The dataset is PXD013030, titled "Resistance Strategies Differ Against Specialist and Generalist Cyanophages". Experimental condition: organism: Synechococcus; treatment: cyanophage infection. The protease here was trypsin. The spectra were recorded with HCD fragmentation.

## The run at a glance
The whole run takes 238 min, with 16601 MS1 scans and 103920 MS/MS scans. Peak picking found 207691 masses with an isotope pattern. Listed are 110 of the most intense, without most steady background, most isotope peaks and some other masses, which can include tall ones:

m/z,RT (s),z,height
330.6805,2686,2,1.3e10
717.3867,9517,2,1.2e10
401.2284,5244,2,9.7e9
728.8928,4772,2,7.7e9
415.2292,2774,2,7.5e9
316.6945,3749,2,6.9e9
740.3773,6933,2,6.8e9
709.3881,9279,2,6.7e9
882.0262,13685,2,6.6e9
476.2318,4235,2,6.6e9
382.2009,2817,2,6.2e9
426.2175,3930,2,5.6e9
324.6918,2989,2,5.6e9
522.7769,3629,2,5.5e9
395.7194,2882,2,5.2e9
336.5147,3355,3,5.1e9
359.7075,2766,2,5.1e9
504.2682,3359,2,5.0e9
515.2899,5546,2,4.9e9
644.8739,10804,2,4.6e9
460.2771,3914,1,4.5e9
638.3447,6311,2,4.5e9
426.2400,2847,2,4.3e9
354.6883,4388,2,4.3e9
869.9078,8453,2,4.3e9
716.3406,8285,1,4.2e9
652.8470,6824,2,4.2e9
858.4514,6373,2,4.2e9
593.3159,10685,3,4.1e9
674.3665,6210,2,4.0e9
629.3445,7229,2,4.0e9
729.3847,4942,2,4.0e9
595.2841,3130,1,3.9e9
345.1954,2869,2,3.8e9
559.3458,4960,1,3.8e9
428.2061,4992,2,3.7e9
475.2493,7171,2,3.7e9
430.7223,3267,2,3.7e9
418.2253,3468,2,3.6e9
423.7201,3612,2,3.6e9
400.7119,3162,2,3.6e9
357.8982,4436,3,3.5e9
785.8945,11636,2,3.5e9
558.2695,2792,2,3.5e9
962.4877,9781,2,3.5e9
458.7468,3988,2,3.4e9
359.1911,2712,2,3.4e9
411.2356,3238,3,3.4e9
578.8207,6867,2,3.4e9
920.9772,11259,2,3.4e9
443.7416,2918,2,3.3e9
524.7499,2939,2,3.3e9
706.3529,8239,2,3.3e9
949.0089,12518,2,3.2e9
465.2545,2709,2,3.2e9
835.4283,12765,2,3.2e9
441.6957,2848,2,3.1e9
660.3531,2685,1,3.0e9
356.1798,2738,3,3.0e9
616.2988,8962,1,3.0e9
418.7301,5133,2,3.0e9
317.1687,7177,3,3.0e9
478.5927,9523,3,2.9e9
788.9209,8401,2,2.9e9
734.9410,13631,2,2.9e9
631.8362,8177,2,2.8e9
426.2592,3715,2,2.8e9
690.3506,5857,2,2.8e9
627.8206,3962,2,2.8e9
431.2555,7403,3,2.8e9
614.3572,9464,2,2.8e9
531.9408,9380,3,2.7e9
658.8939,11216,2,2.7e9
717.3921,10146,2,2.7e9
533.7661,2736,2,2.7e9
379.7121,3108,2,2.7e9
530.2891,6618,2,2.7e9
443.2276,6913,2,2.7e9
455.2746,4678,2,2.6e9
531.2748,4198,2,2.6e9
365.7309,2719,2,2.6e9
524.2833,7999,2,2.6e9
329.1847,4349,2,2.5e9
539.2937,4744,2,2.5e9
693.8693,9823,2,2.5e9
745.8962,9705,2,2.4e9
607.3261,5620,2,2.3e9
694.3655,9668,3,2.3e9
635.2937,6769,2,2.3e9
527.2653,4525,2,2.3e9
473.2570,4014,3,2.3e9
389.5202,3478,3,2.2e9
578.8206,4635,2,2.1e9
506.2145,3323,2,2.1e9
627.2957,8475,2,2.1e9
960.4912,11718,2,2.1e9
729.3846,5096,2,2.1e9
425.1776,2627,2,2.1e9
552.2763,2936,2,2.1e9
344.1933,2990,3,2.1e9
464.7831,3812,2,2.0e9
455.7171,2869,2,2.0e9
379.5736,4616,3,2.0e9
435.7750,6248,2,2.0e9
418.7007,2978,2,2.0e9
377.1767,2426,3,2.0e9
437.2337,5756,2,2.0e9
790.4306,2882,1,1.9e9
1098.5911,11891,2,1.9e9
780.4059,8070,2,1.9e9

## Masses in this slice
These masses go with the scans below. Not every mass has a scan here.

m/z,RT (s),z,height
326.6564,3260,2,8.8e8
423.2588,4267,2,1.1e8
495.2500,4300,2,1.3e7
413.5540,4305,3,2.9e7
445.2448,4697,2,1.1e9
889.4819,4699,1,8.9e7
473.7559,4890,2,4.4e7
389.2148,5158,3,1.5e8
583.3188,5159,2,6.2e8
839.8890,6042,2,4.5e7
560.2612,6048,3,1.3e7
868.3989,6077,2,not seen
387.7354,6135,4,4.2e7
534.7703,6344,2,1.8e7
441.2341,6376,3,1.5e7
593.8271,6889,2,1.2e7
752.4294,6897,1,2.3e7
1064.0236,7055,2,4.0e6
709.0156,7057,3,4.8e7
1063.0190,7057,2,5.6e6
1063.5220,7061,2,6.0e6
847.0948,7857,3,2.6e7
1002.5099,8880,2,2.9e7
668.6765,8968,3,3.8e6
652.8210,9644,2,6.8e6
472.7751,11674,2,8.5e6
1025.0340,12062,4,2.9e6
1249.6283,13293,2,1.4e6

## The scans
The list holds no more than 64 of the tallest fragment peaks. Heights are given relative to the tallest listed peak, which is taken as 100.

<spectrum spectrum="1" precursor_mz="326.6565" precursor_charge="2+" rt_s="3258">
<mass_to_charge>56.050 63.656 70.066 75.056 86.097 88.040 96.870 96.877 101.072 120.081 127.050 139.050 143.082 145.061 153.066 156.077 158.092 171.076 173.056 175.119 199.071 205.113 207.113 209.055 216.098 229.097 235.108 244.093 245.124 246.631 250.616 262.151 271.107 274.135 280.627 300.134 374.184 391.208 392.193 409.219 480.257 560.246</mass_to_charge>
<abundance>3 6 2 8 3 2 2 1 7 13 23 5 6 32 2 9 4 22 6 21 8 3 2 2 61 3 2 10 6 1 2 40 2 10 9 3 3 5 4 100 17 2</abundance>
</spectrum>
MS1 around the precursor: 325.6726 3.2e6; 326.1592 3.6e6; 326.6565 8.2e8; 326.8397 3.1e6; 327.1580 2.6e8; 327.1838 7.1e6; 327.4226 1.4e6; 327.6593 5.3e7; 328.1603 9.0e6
First choice: none found

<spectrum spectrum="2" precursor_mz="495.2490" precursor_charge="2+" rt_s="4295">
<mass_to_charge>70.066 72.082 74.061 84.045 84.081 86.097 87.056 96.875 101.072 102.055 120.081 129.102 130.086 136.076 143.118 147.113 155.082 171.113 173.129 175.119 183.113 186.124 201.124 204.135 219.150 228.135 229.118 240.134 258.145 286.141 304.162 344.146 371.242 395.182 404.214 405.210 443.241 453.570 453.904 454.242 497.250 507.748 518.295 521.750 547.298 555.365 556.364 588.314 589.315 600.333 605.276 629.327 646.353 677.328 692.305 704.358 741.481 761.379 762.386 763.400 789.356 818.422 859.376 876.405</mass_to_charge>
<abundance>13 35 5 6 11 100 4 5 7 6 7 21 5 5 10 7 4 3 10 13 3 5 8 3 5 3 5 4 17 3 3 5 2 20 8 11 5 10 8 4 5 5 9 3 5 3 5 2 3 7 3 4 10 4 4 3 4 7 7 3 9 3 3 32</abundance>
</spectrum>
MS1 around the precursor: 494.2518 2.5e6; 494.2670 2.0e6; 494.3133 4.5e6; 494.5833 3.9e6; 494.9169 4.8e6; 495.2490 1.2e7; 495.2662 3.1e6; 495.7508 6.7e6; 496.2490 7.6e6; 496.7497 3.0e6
First choice: LN[Deamidated]DQLTER - 0.99
Fragment matches:
175.12  y1
304.16  y2
405.21  y3
518.30  y4
646.35  y5
761.38  y6
876.41  y7
229.12  b2
344.15  b3
629.33  y5-NH3
859.38  y7-NH3
201.12  a2
74.06  immonium T
84.05  immonium E-H2O
86.10  immonium L/I
101.07  immonium Q
102.06  immonium E

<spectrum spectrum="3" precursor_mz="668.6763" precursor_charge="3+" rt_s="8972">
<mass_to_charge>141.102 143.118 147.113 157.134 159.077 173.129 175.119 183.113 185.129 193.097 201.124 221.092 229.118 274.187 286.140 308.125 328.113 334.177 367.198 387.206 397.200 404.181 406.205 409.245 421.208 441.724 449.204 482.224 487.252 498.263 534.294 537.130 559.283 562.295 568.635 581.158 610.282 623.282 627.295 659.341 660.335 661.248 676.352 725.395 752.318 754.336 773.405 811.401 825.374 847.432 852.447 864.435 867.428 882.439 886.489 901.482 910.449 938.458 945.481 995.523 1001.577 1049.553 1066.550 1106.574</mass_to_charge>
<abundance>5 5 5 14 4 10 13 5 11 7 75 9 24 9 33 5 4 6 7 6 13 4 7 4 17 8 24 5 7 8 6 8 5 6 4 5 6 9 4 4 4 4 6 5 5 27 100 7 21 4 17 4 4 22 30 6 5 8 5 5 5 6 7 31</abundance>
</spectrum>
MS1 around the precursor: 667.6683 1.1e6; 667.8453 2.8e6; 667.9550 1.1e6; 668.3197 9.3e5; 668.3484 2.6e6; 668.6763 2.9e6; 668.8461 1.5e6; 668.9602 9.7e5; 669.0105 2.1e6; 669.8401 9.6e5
First choice: ALPPLTPM[Oxidation]TGALASGGAN[Deamidated]GYK - 0.80
Fragment matches:
147.11  y1
367.20  y3
482.22  y4
610.28  y6
754.34  y8
825.37  y9
938.46  y10
910.45  y19++
185.13  b2
995.52  b10
404.18  y9-H2O++
157.13  a2

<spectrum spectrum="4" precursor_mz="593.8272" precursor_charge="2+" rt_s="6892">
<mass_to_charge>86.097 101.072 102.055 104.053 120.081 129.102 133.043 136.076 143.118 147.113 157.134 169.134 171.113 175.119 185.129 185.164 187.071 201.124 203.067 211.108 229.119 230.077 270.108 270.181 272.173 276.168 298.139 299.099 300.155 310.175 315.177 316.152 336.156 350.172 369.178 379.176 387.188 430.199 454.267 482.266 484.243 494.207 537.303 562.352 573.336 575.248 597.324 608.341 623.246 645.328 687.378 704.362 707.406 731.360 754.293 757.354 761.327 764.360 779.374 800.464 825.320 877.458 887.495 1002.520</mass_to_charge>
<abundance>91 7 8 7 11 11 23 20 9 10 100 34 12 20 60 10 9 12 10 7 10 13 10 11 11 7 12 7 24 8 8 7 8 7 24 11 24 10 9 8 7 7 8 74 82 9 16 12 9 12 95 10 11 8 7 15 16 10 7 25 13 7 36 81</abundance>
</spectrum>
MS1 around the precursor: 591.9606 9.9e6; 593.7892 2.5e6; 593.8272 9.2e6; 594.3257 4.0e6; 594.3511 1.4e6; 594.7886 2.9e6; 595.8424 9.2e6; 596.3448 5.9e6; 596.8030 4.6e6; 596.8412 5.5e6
First choice: ALDSINPSLTR - 0.99
Fragment matches:
175.12  y1
276.17  y2
573.34  y5
687.38  y6
800.46  y7
887.50  y8
1002.52  y9
185.13  b2
300.16  b3
387.19  b4
369.18  b4-H2O
482.27  b5-H2O
157.13  a2
201.12  internal SI
203.07  internal DS
229.12  internal LD
298.14  internal LDS-H2O
316.15  internal LDS
86.10  immonium L/I

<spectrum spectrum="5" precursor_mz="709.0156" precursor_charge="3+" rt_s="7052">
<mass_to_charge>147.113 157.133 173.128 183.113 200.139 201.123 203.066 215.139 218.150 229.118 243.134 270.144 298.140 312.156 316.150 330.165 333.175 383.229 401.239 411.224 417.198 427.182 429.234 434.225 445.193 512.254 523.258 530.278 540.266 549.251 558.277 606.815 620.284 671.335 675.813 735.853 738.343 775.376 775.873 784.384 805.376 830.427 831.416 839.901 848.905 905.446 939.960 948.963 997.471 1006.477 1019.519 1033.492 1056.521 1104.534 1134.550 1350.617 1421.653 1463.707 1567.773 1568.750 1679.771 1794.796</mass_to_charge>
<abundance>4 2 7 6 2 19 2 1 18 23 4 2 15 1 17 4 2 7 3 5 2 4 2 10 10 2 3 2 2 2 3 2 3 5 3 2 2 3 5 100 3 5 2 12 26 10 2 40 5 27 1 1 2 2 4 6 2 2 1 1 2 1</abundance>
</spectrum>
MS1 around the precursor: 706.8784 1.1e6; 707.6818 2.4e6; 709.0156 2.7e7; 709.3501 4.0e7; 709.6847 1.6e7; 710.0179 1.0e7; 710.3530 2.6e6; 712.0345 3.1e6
First choice: IDSLEPEERPEPLADTDAK - 0.99
Fragment matches:
147.11  y1
218.15  y2
333.18  y3
434.23  y4
549.25  y5
620.28  y6
830.43  y8
1056.52  y10
606.82  y11++
671.34  y12++
735.85  y13++
1567.77  y14
848.91  y15++
905.45  y16++
948.96  y17++
1006.48  y18++
229.12  b2
316.15  b3
429.23  b4
558.28  b5
200.14  y2-H2O
417.20  y4-NH3
775.38  y14-H2O++
775.87  y14-NH3++
1679.77  y15-NH3
839.90  y15-H2O++
939.96  y17-H2O++
997.47  y18-H2O++
298.14  b3-H2O
411.22  b4-H2O
540.27  b5-H2O
201.12  a2
401.24  a4
530.28  a5
203.07  internal DS
215.14  internal LE-CO
243.13  internal LE
312.16  internal SLE-H2O
330.17  internal SLE
445.19  internal DSLE
738.34  internal PEERPE

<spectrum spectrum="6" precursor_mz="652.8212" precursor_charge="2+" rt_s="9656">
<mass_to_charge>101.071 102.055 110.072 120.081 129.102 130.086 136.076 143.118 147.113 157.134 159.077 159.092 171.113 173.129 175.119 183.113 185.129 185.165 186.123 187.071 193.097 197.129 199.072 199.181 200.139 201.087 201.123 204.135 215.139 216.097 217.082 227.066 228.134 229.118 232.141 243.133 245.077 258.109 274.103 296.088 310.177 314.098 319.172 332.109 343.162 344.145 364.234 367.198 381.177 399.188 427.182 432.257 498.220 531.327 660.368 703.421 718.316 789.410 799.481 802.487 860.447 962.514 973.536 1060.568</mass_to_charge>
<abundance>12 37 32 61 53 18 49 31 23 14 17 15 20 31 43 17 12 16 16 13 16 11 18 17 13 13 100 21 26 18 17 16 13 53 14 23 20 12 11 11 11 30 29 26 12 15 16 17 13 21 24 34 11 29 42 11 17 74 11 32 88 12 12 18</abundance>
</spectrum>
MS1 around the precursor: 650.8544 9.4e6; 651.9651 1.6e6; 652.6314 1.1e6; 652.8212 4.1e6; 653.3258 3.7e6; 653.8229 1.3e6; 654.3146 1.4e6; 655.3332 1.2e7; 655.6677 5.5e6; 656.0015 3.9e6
First choice: EDSLAEEVLSGR - 0.99
Fragment matches:
175.12  y1
232.14  y2
319.17  y3
432.26  y4
531.33  y5
660.37  y6
789.41  y7
860.45  y8
973.54  y9
1060.57  y10
245.08  b2
332.11  b3
227.07  b2-H2O
314.10  b3-H2O
427.18  b4-H2O
498.22  b5-H2O
102.06  a1
217.08  a2

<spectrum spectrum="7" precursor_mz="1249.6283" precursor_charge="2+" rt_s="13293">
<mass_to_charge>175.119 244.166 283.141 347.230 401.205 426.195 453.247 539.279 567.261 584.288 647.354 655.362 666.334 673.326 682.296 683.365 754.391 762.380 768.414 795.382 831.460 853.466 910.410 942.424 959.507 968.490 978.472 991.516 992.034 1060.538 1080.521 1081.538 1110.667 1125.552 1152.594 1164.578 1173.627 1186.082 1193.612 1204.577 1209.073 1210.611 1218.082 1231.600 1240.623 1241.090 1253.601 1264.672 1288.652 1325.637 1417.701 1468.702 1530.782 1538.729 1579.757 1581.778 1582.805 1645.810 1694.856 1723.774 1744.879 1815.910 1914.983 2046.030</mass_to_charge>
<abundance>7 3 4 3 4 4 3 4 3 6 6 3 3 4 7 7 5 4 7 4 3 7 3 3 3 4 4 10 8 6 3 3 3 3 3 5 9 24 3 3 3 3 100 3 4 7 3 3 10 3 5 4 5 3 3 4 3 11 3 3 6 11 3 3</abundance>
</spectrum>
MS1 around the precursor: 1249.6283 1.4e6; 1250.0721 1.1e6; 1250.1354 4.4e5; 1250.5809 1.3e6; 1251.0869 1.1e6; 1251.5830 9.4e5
First choice: LGPGQMVAVDLEN[Deamidated]GQLLDNWTVK - 0.99
Fragment matches:
347.23  y3
647.35  y5
762.38  y6
1173.63  y10
1288.65  y11
1417.70  y12
1530.78  y13
1645.81  y14
1744.88  y15
1815.91  y16
1914.98  y17
2046.03  y18
1164.58  y21++
453.25  b5
584.29  b6
754.39  b8
853.47  b9
968.49  b10
1210.61  b12
1325.64  b13
567.26  b6-NH3
666.33  b7-NH3
1240.62  precursor-H2O++
283.14  internal PGQ

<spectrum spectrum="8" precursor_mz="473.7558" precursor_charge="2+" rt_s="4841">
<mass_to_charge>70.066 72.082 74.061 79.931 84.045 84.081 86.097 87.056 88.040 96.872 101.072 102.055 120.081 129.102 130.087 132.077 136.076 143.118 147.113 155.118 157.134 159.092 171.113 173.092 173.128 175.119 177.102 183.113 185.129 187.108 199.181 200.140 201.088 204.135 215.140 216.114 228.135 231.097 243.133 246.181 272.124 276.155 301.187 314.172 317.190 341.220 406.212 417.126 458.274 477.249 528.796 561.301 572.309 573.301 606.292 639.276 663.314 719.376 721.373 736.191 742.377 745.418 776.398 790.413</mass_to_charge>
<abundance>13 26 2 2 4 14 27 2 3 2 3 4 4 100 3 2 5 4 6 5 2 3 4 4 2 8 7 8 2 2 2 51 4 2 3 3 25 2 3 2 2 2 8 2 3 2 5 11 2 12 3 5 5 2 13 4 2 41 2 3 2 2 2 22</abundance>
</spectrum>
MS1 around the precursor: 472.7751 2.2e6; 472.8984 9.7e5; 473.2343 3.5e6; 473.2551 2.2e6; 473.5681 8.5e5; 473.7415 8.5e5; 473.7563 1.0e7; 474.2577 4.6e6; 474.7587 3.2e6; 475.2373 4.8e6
First choice: unknown

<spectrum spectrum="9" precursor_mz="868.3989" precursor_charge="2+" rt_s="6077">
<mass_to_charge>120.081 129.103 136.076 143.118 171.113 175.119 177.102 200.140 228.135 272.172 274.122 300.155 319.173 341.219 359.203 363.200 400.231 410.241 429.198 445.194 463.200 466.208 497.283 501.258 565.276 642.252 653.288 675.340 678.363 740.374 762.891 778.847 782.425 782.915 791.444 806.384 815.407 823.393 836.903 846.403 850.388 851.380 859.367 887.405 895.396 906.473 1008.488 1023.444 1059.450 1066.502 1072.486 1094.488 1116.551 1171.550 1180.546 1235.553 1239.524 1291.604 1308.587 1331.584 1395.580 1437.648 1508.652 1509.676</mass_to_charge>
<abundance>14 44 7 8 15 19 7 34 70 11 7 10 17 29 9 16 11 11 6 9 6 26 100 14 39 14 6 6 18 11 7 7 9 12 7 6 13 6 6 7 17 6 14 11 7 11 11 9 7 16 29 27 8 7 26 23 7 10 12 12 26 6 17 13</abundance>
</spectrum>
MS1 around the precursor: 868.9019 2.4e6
First choice: [Carbamidomethyl]-VALC[Carbamidomethyl]YGQM[Oxidation]NEPPGAR - 0.70
Fragment matches:
175.12  y1
400.23  y4
497.28  y5
740.37  y7
887.41  y8
1072.49  y10
1235.55  y11
1395.58  y12
1508.65  y13
228.14  b2
341.22  b3
1239.52  b10
1008.49  y10-CH4SO
1171.55  y11-CH4SO
1331.58  y12-CH4SO
129.10  a1
200.14  a2
274.12  internal LC[Carbamidomethyl]
136.08  immonium Y

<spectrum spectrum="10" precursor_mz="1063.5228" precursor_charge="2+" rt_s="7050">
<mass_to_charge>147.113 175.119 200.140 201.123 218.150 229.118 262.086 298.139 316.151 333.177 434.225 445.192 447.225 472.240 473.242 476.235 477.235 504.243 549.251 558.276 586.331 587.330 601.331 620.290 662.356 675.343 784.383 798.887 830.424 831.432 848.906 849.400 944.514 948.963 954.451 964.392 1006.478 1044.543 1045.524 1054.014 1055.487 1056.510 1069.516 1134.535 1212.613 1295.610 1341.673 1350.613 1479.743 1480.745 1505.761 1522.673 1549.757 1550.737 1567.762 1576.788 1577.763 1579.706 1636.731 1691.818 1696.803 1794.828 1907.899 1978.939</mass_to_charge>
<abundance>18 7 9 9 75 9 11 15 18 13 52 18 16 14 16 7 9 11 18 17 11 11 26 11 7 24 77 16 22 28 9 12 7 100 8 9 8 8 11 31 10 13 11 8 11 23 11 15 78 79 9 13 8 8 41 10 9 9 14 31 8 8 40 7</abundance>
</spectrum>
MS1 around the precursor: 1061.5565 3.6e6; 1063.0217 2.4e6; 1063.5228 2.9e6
First choice: IDSLEPEERPEPLADTDAK picked at isotope +1 - 0.99
Fragment matches:
147.11  y1
218.15  y2
333.18  y3
434.23  y4
549.25  y5
620.29  y6
830.42  y8
1056.51  y10
1212.61  y11
1341.67  y12
1567.76  y14
1696.80  y15
848.91  y15++
948.96  y17++
1006.48  y18++
229.12  b2
316.15  b3
558.28  b5
1069.52  b9
1295.61  b11
1505.76  b13
1576.79  b14
1691.82  b15
1907.90  b17
954.45  b17++
1978.94  b18
200.14  y2-H2O
1549.76  y14-H2O
1550.74  y14-NH3
298.14  b3-H2O
201.12  a2
1054.01  precursor-H2O++
445.19  internal DSLE
831.43  y8 iso1
849.40  y15++ iso1

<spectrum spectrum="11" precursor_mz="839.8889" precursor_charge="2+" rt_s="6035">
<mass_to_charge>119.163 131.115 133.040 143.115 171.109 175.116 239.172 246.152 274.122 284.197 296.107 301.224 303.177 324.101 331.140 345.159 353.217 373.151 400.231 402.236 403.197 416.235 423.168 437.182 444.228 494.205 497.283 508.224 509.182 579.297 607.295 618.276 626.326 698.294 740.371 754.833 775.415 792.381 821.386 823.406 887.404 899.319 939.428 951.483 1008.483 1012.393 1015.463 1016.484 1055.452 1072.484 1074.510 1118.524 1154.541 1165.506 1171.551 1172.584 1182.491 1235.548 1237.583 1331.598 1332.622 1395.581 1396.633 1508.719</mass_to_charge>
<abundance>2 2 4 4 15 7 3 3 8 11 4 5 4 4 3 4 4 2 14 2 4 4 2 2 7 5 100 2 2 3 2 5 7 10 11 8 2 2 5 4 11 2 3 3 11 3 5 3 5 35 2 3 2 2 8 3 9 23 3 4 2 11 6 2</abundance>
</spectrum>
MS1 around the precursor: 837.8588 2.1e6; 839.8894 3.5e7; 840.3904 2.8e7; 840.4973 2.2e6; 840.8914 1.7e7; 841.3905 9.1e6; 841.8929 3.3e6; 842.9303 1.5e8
First choice: VALC[Carbamidomethyl]YGQM[Oxidation]NEPPGAR - 0.99
Fragment matches:
246.15  y2
303.18  y3
400.23  y4
497.28  y5
626.33  y6
740.37  y7
887.40  y8
1015.46  y9
1072.48  y10
1235.55  y11
618.28  y11++
1395.58  y12
698.29  y12++
754.83  y13++
284.20  b3
444.23  b4
607.30  b5
1182.49  b10
823.41  y8-CH4SO
1008.48  y10-CH4SO
1055.45  y10-NH3
1171.55  y11-CH4SO
416.24  a4
579.30  a5
274.12  internal LC[Carbamidomethyl]
296.11  internal C[Carbamidomethyl]Y-CO
324.10  internal C[Carbamidomethyl]Y
345.16  internal ALC[Carbamidomethyl]
437.18  internal LC[Carbamidomethyl]Y
494.21  internal LC[Carbamidomethyl]YG
508.22  internal ALC[Carbamidomethyl]Y
509.18  internal C[Carbamidomethyl]YGQ

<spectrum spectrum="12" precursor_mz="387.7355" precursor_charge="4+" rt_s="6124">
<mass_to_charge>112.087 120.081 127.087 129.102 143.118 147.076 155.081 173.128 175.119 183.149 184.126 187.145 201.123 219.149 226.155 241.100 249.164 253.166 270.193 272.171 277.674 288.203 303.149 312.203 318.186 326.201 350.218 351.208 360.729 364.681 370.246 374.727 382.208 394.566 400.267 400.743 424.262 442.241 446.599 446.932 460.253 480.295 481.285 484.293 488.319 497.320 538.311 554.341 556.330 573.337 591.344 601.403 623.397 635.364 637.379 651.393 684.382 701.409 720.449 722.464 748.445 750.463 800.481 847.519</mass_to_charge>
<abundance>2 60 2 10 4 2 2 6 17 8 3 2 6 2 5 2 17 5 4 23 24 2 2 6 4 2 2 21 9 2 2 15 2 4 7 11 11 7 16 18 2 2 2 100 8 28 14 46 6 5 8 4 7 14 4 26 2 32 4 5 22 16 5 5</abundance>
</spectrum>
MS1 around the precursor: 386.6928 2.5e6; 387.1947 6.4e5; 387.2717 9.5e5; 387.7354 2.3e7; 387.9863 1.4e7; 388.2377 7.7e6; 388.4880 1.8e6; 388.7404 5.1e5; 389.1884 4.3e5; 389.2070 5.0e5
First choice: PLRPGGGIVFGPKPR - 0.99
Fragment matches:
175.12  y1
272.17  y2
400.27  y3
497.32  y4
249.16  y4++
554.34  y5
277.67  y5++
701.41  y6
351.21  y6++
800.48  y7
400.74  y7++
591.34  y12++
394.57  y12+++
446.60  y13+++
484.29  y14+++
184.13  b3++
635.36  b7
318.19  b7++
748.45  b8
374.73  b8++
847.52  b9
424.26  b9++
480.30  y4-NH3
684.38  y6-NH3
350.22  b3-NH3
183.15  a2
720.45  a8
127.09  internal PG-CO
155.08  internal PG
226.16  internal PK
270.19  internal LR
382.21  internal PGGGI
112.09  immonium R-NH3
120.08  immonium F
446.93  y13+++ iso1

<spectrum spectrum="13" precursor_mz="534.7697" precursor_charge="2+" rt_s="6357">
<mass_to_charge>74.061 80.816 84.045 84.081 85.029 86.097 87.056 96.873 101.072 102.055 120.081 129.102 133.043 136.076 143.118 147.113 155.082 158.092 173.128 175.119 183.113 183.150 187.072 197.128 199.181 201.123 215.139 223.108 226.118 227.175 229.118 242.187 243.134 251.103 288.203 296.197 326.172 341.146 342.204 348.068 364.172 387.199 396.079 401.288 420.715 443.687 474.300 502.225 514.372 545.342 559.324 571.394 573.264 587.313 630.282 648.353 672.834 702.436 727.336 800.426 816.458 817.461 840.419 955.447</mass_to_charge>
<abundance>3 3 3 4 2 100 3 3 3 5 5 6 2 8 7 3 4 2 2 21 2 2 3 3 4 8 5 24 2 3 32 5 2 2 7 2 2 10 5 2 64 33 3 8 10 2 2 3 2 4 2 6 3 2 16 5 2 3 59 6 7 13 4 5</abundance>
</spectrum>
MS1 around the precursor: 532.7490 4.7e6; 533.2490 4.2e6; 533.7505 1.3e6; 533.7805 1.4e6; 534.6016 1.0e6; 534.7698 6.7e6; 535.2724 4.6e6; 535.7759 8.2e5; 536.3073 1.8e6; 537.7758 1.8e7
First choice: IDLPGADPDR - 0.99
Fragment matches:
175.12  y1
387.20  y3
502.23  y4
573.26  y5
630.28  y6
727.34  y7
364.17  y7++
840.42  y8
420.72  y8++
955.45  y9
229.12  b2
342.20  b3
158.09  y1-NH3
201.12  a2
155.08  internal PG
187.07  internal AD
226.12  internal PGA
326.17  internal DLP
341.15  internal PGAD
86.10  immonium L/I

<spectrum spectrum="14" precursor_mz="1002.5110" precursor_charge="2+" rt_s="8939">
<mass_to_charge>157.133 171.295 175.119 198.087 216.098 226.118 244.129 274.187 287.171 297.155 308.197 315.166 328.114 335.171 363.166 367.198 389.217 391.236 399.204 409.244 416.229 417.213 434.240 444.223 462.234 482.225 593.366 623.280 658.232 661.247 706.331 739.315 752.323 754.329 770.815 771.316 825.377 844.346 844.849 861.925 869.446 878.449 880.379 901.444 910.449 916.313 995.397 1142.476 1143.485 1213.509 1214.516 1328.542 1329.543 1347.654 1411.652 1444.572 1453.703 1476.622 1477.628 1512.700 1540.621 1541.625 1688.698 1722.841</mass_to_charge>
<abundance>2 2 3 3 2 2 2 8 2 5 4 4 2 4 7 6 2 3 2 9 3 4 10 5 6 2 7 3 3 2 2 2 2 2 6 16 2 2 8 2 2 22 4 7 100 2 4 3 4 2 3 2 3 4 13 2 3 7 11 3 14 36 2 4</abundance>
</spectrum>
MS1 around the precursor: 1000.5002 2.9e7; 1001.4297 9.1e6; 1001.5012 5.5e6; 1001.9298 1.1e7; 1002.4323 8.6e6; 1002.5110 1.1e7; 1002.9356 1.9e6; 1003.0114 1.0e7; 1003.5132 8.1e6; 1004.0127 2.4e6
First choice: ALPPLTPM[Oxidation]TGALASGGAN[Deamidated]GYK - 0.85
Fragment matches:
367.20  y3
482.23  y4
825.38  y9
1411.65  y15
706.33  y15++
1512.70  y16
1722.84  y18
861.93  y18++
910.45  y19++
593.37  b6
1347.65  y15-CH4SO
878.45  y19-CH4SO++
901.44  y19-H2O++
157.13  a2
198.09  internal ASG-H2O
216.10  internal ASG
308.20  internal LPP
409.24  internal PPLT

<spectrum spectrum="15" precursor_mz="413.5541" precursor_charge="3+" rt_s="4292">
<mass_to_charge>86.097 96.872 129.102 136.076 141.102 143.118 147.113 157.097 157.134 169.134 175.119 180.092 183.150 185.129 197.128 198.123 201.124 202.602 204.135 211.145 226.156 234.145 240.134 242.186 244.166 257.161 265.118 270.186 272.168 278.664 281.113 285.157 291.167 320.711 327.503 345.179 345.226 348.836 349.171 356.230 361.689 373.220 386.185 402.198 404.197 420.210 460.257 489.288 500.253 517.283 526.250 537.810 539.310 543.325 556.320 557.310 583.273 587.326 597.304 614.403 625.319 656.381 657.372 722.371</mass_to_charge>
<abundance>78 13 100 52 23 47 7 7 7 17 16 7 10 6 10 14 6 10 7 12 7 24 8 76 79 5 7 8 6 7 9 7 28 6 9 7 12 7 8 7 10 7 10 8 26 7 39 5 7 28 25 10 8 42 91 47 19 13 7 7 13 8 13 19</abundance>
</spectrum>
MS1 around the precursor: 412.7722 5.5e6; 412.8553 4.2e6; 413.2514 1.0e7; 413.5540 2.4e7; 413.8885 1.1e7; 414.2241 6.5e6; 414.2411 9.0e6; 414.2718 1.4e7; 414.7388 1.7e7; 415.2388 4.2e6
First choice: [Carbamidomethyl]-KAM[Oxidation]LPVYESK - 0.50; K[Carbamidomethyl]AM[Oxidation]LPVYESK - 0.20
Positional isomers that this scan does not fully resolve.
Fragment matches under the best match:
147.11  y1
234.15  y2
526.25  y4
625.32  y5
722.37  y6
361.69  y6++
257.16  b2
404.20  b3
202.60  b3++
517.28  b4
129.10  y1-H2O
345.18  y3-H2O
240.13  b2-NH3
386.19  b3-H2O
500.25  b4-NH3
597.30  b5-NH3
489.29  a4
86.10  immonium L/I
136.08  immonium Y

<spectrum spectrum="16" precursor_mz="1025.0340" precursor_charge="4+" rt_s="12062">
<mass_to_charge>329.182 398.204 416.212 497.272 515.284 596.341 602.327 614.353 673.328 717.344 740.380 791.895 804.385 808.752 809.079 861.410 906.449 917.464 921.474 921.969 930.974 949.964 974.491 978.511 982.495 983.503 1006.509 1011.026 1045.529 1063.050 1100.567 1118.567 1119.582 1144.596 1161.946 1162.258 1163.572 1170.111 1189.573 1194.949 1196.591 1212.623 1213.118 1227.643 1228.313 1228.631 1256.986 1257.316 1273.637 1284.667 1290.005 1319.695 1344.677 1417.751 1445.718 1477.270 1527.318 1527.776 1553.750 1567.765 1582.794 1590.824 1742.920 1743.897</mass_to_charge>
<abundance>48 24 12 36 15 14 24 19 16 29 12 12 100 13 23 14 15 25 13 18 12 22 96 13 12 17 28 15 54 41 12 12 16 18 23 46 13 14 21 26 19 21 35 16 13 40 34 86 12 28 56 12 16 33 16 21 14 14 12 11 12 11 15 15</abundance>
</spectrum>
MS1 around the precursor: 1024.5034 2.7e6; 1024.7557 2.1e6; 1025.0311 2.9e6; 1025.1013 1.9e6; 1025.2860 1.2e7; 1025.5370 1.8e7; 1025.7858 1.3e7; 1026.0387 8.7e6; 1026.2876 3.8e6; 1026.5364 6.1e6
First choice: TQVSVVYENDKPVAIDTILISTQHTAEVAGISDEQGIR - 0.99
Fragment matches:
602.33  y5
717.34  y6
804.39  y7
917.46  y8
974.49  y9
1045.53  y10
1144.60  y11
1273.64  y12
1344.68  y13
1445.72  y14
1582.79  y15
791.90  y15++
949.96  y18++
1006.51  y19++
1063.05  y20++
1119.58  y21++
1170.11  y22++
1227.64  y23++
1319.70  y25++
1417.75  y27++
1194.95  y33+++
1256.99  y35+++
1290.01  y36+++
329.18  b3
416.21  b4
515.28  b5
614.35  b6
906.45  b8
1477.27  b27++
1590.82  b30++
398.20  b4-H2O
497.27  b5-H2O
596.34  b6-H2O
921.47  b17-H2O++
921.97  b17-NH3++
978.51  b18-NH3++
1257.32  y35+++ iso1

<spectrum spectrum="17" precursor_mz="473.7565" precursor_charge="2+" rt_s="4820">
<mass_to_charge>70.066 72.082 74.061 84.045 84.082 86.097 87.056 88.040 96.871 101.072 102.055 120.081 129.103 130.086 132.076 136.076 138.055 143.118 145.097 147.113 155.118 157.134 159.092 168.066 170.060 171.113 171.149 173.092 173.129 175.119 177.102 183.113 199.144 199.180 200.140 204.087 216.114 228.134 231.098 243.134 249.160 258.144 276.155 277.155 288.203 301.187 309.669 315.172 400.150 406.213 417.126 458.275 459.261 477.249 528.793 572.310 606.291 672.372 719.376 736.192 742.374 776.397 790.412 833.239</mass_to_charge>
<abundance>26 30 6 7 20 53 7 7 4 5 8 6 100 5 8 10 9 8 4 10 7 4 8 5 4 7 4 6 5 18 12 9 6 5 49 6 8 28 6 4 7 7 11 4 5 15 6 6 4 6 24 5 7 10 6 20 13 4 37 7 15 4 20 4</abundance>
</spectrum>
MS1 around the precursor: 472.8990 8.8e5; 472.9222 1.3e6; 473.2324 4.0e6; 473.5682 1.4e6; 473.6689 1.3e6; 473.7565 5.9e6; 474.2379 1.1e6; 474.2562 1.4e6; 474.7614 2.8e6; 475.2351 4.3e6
First choice: none found

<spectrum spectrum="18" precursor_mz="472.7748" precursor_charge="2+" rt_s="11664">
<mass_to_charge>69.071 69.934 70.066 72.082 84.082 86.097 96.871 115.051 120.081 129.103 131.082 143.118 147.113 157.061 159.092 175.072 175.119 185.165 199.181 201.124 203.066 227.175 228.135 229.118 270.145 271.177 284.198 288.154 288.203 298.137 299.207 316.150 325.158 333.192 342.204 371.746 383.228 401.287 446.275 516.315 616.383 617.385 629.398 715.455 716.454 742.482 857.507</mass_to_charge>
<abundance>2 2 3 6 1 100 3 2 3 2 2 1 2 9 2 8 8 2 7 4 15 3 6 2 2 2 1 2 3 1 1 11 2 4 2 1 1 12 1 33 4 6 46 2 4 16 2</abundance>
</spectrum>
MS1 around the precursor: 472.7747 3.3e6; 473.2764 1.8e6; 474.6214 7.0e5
First choice: SDILDLLR - 0.99
Fragment matches:
175.12  y1
288.20  y2
401.29  y3
516.32  y4
629.40  y5
742.48  y6
371.75  y6++
857.51  y7
203.07  b2
316.15  b3
271.18  y2-NH3
298.14  b3-H2O
175.07  a2
288.15  a3
199.18  internal IL-CO
201.12  internal DI-CO
227.18  internal IL
229.12  internal DI
342.20  internal DIL
86.10  immonium L/I

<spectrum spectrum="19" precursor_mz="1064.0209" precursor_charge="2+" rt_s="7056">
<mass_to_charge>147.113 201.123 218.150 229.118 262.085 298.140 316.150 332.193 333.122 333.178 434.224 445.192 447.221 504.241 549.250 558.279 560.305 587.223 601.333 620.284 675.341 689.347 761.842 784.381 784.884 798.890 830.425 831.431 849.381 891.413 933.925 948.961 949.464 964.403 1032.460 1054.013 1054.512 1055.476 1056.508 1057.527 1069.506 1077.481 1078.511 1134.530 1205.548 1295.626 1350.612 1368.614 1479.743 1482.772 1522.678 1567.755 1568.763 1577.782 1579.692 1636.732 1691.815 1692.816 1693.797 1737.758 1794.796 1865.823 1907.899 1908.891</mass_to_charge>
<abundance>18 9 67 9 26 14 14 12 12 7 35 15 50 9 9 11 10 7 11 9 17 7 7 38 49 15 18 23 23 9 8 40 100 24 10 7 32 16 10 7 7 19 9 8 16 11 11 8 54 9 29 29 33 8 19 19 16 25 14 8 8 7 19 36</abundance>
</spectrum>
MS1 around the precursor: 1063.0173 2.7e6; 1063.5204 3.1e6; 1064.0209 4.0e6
First choice: IDSLEPEERPEPLADTDAK picked at isotope +2 - 0.98
Fragment matches:
147.11  y1
218.15  y2
333.18  y3
434.22  y4
549.25  y5
620.28  y6
830.43  y8
1056.51  y10
1567.76  y14
948.96  y17++
229.12  b2
316.15  b3
558.28  b5
784.38  b7
1069.51  b9
1295.63  b11
1691.82  b15
1907.90  b17
298.14  b3-H2O
201.12  a2
1054.01  precursor-H2O++
1054.51  precursor-NH3++
445.19  internal DSLE
831.43  y8 iso1
949.46  y17++ iso1
1568.76  y14 iso1
1692.82  b15 iso1
1908.89  b17 iso1

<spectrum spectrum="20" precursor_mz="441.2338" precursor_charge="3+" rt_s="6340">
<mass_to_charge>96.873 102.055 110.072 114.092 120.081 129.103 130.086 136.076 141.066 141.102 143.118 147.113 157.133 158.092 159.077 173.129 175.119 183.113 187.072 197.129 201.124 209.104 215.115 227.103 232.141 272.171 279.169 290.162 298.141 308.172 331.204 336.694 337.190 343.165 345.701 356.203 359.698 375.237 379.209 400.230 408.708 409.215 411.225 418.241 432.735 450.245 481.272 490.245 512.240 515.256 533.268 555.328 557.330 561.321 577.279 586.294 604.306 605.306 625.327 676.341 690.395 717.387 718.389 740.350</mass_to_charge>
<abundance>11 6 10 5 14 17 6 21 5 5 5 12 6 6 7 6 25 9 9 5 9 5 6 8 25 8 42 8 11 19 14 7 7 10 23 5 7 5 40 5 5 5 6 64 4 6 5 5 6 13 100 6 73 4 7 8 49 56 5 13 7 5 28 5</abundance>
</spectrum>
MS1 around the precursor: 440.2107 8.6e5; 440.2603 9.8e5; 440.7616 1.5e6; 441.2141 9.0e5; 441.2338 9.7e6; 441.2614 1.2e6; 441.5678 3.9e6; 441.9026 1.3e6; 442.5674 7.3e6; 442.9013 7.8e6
First choice: GLHAPELADSVGR - 0.99
Fragment matches:
175.12  y1
232.14  y2
418.24  y4
533.27  y5
604.31  y6
717.39  y7
308.17  b3
379.21  b4
605.31  b6
718.39  b7
359.70  b7++
158.09  y1-NH3
215.12  y2-NH3
400.23  y4-H2O
515.26  y5-H2O
586.29  y6-H2O
290.16  b3-H2O
143.12  a2
690.40  a7
159.08  internal AD-CO
187.07  internal AD
209.10  internal HA
227.10  internal PE
298.14  internal APE
411.23  internal APEL
102.06  immonium E
110.07  immonium H

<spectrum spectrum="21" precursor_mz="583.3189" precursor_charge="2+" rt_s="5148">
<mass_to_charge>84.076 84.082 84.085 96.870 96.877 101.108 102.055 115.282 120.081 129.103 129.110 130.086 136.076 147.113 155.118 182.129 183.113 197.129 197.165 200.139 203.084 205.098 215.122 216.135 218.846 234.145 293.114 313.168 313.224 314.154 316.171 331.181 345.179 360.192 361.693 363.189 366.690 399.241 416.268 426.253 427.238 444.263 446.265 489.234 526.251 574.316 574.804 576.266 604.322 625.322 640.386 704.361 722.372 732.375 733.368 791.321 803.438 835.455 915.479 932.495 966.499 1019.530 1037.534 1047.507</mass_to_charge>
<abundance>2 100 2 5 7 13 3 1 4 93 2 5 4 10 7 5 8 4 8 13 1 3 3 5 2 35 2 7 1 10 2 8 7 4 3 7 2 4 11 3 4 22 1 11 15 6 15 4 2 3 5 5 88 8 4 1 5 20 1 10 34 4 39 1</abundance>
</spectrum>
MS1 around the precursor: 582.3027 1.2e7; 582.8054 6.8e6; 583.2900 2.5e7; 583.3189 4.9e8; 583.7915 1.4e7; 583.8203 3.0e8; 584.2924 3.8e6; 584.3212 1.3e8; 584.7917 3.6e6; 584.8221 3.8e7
First choice: KAMLPVYESK - 0.99
Fragment matches:
147.11  y1
234.15  y2
363.19  y3
526.25  y4
625.32  y5
313.17  y5++
722.37  y6
361.69  y6++
835.46  y7
966.50  y8
1037.53  y9
200.14  b2
331.18  b3
444.26  b4
640.39  b6
803.44  b7
932.50  b8
1019.53  b9
129.10  y1-H2O
130.09  y1-NH3
216.14  y2-H2O
345.18  y3-H2O
704.36  y6-H2O
182.13  b2-H2O
183.11  b2-NH3
314.15  b3-NH3
426.25  b4-H2O
427.24  b4-NH3
915.48  b8-NH3
101.11  a1
416.27  a4
574.32  precursor-H2O++
574.80  precursor-NH3++
197.13  internal PV
203.08  internal AM
293.11  internal YE
316.17  internal AML
360.19  internal PVY
489.23  internal PVYE
576.27  internal PVYES
84.08  immonium K-NH3
102.06  immonium E
136.08  immonium Y

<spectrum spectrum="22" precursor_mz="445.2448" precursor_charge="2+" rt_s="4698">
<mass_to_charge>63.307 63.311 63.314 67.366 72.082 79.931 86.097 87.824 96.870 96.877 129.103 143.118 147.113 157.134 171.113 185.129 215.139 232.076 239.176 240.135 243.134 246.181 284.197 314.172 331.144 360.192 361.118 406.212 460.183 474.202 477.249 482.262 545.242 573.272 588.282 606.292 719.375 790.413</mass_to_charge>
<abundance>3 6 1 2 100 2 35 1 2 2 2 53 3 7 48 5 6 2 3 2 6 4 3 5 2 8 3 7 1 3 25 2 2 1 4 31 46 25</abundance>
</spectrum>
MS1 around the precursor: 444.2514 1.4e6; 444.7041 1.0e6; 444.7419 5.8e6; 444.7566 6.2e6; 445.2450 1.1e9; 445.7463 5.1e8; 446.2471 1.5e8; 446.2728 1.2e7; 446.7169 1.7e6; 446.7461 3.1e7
First choice: VALEAC[Carbamidomethyl]VK - 0.99
Fragment matches:
147.11  y1
246.18  y2
406.21  y3
477.25  y4
606.29  y5
719.38  y6
360.19  y6++
790.41  y7
171.11  b2
284.20  b3
129.10  y1-H2O
588.28  y5-H2O
143.12  a2
157.13  internal AL-CO
185.13  internal AL
215.14  internal LE-CO
232.08  internal AC[Carbamidomethyl]
243.13  internal LE
314.17  internal ALE
331.14  internal AC[Carbamidomethyl]V
361.12  internal EAC[Carbamidomethyl]
460.18  internal EAC[Carbamidomethyl]V
474.20  internal LEAC[Carbamidomethyl]
72.08  immonium V
86.10  immonium L/I

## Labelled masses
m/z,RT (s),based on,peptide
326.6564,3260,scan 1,unknown
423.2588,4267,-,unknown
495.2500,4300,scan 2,LN[Deamidated]DQLTER
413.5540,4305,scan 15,[Carbamidomethyl]-KAM[Oxidation]LPVYESK (uncertain)
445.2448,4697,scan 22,VALEAC[Carbamidomethyl]VK
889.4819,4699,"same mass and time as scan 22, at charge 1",VALEAC[Carbamidomethyl]VK
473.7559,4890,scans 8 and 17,unknown
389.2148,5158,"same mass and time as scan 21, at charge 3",KAMLPVYESK
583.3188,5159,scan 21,KAMLPVYESK
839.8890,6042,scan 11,VALC[Carbamidomethyl]YGQM[Oxidation]NEPPGAR
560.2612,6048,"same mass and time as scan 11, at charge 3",VALC[Carbamidomethyl]YGQM[Oxidation]NEPPGAR
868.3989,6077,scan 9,[Carbamidomethyl]-VALC[Carbamidomethyl]YGQM[Oxidation]NEPPGAR (uncertain)
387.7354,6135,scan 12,PLRPGGGIVFGPKPR
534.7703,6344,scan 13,IDLPGADPDR
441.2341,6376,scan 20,GLHAPELADSVGR
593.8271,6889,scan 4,ALDSINPSLTR
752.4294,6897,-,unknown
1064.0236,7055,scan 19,IDSLEPEERPEPLADTDAK picked at isotope +2
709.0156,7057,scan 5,IDSLEPEERPEPLADTDAK
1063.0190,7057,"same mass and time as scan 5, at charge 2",IDSLEPEERPEPLADTDAK
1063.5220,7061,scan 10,IDSLEPEERPEPLADTDAK picked at isotope +1
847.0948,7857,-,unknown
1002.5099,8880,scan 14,ALPPLTPM[Oxidation]TGALASGGAN[Deamidated]GYK
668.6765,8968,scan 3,ALPPLTPM[Oxidation]TGALASGGAN[Deamidated]GYK (uncertain)
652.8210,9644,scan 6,EDSLAEEVLSGR
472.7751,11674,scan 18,SDILDLLR
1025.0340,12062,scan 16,TQVSVVYENDKPVAIDTILISTQHTAEVAGISDEQGIR
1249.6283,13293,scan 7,LGPGQMVAVDLEN[Deamidated]GQLLDNWTVK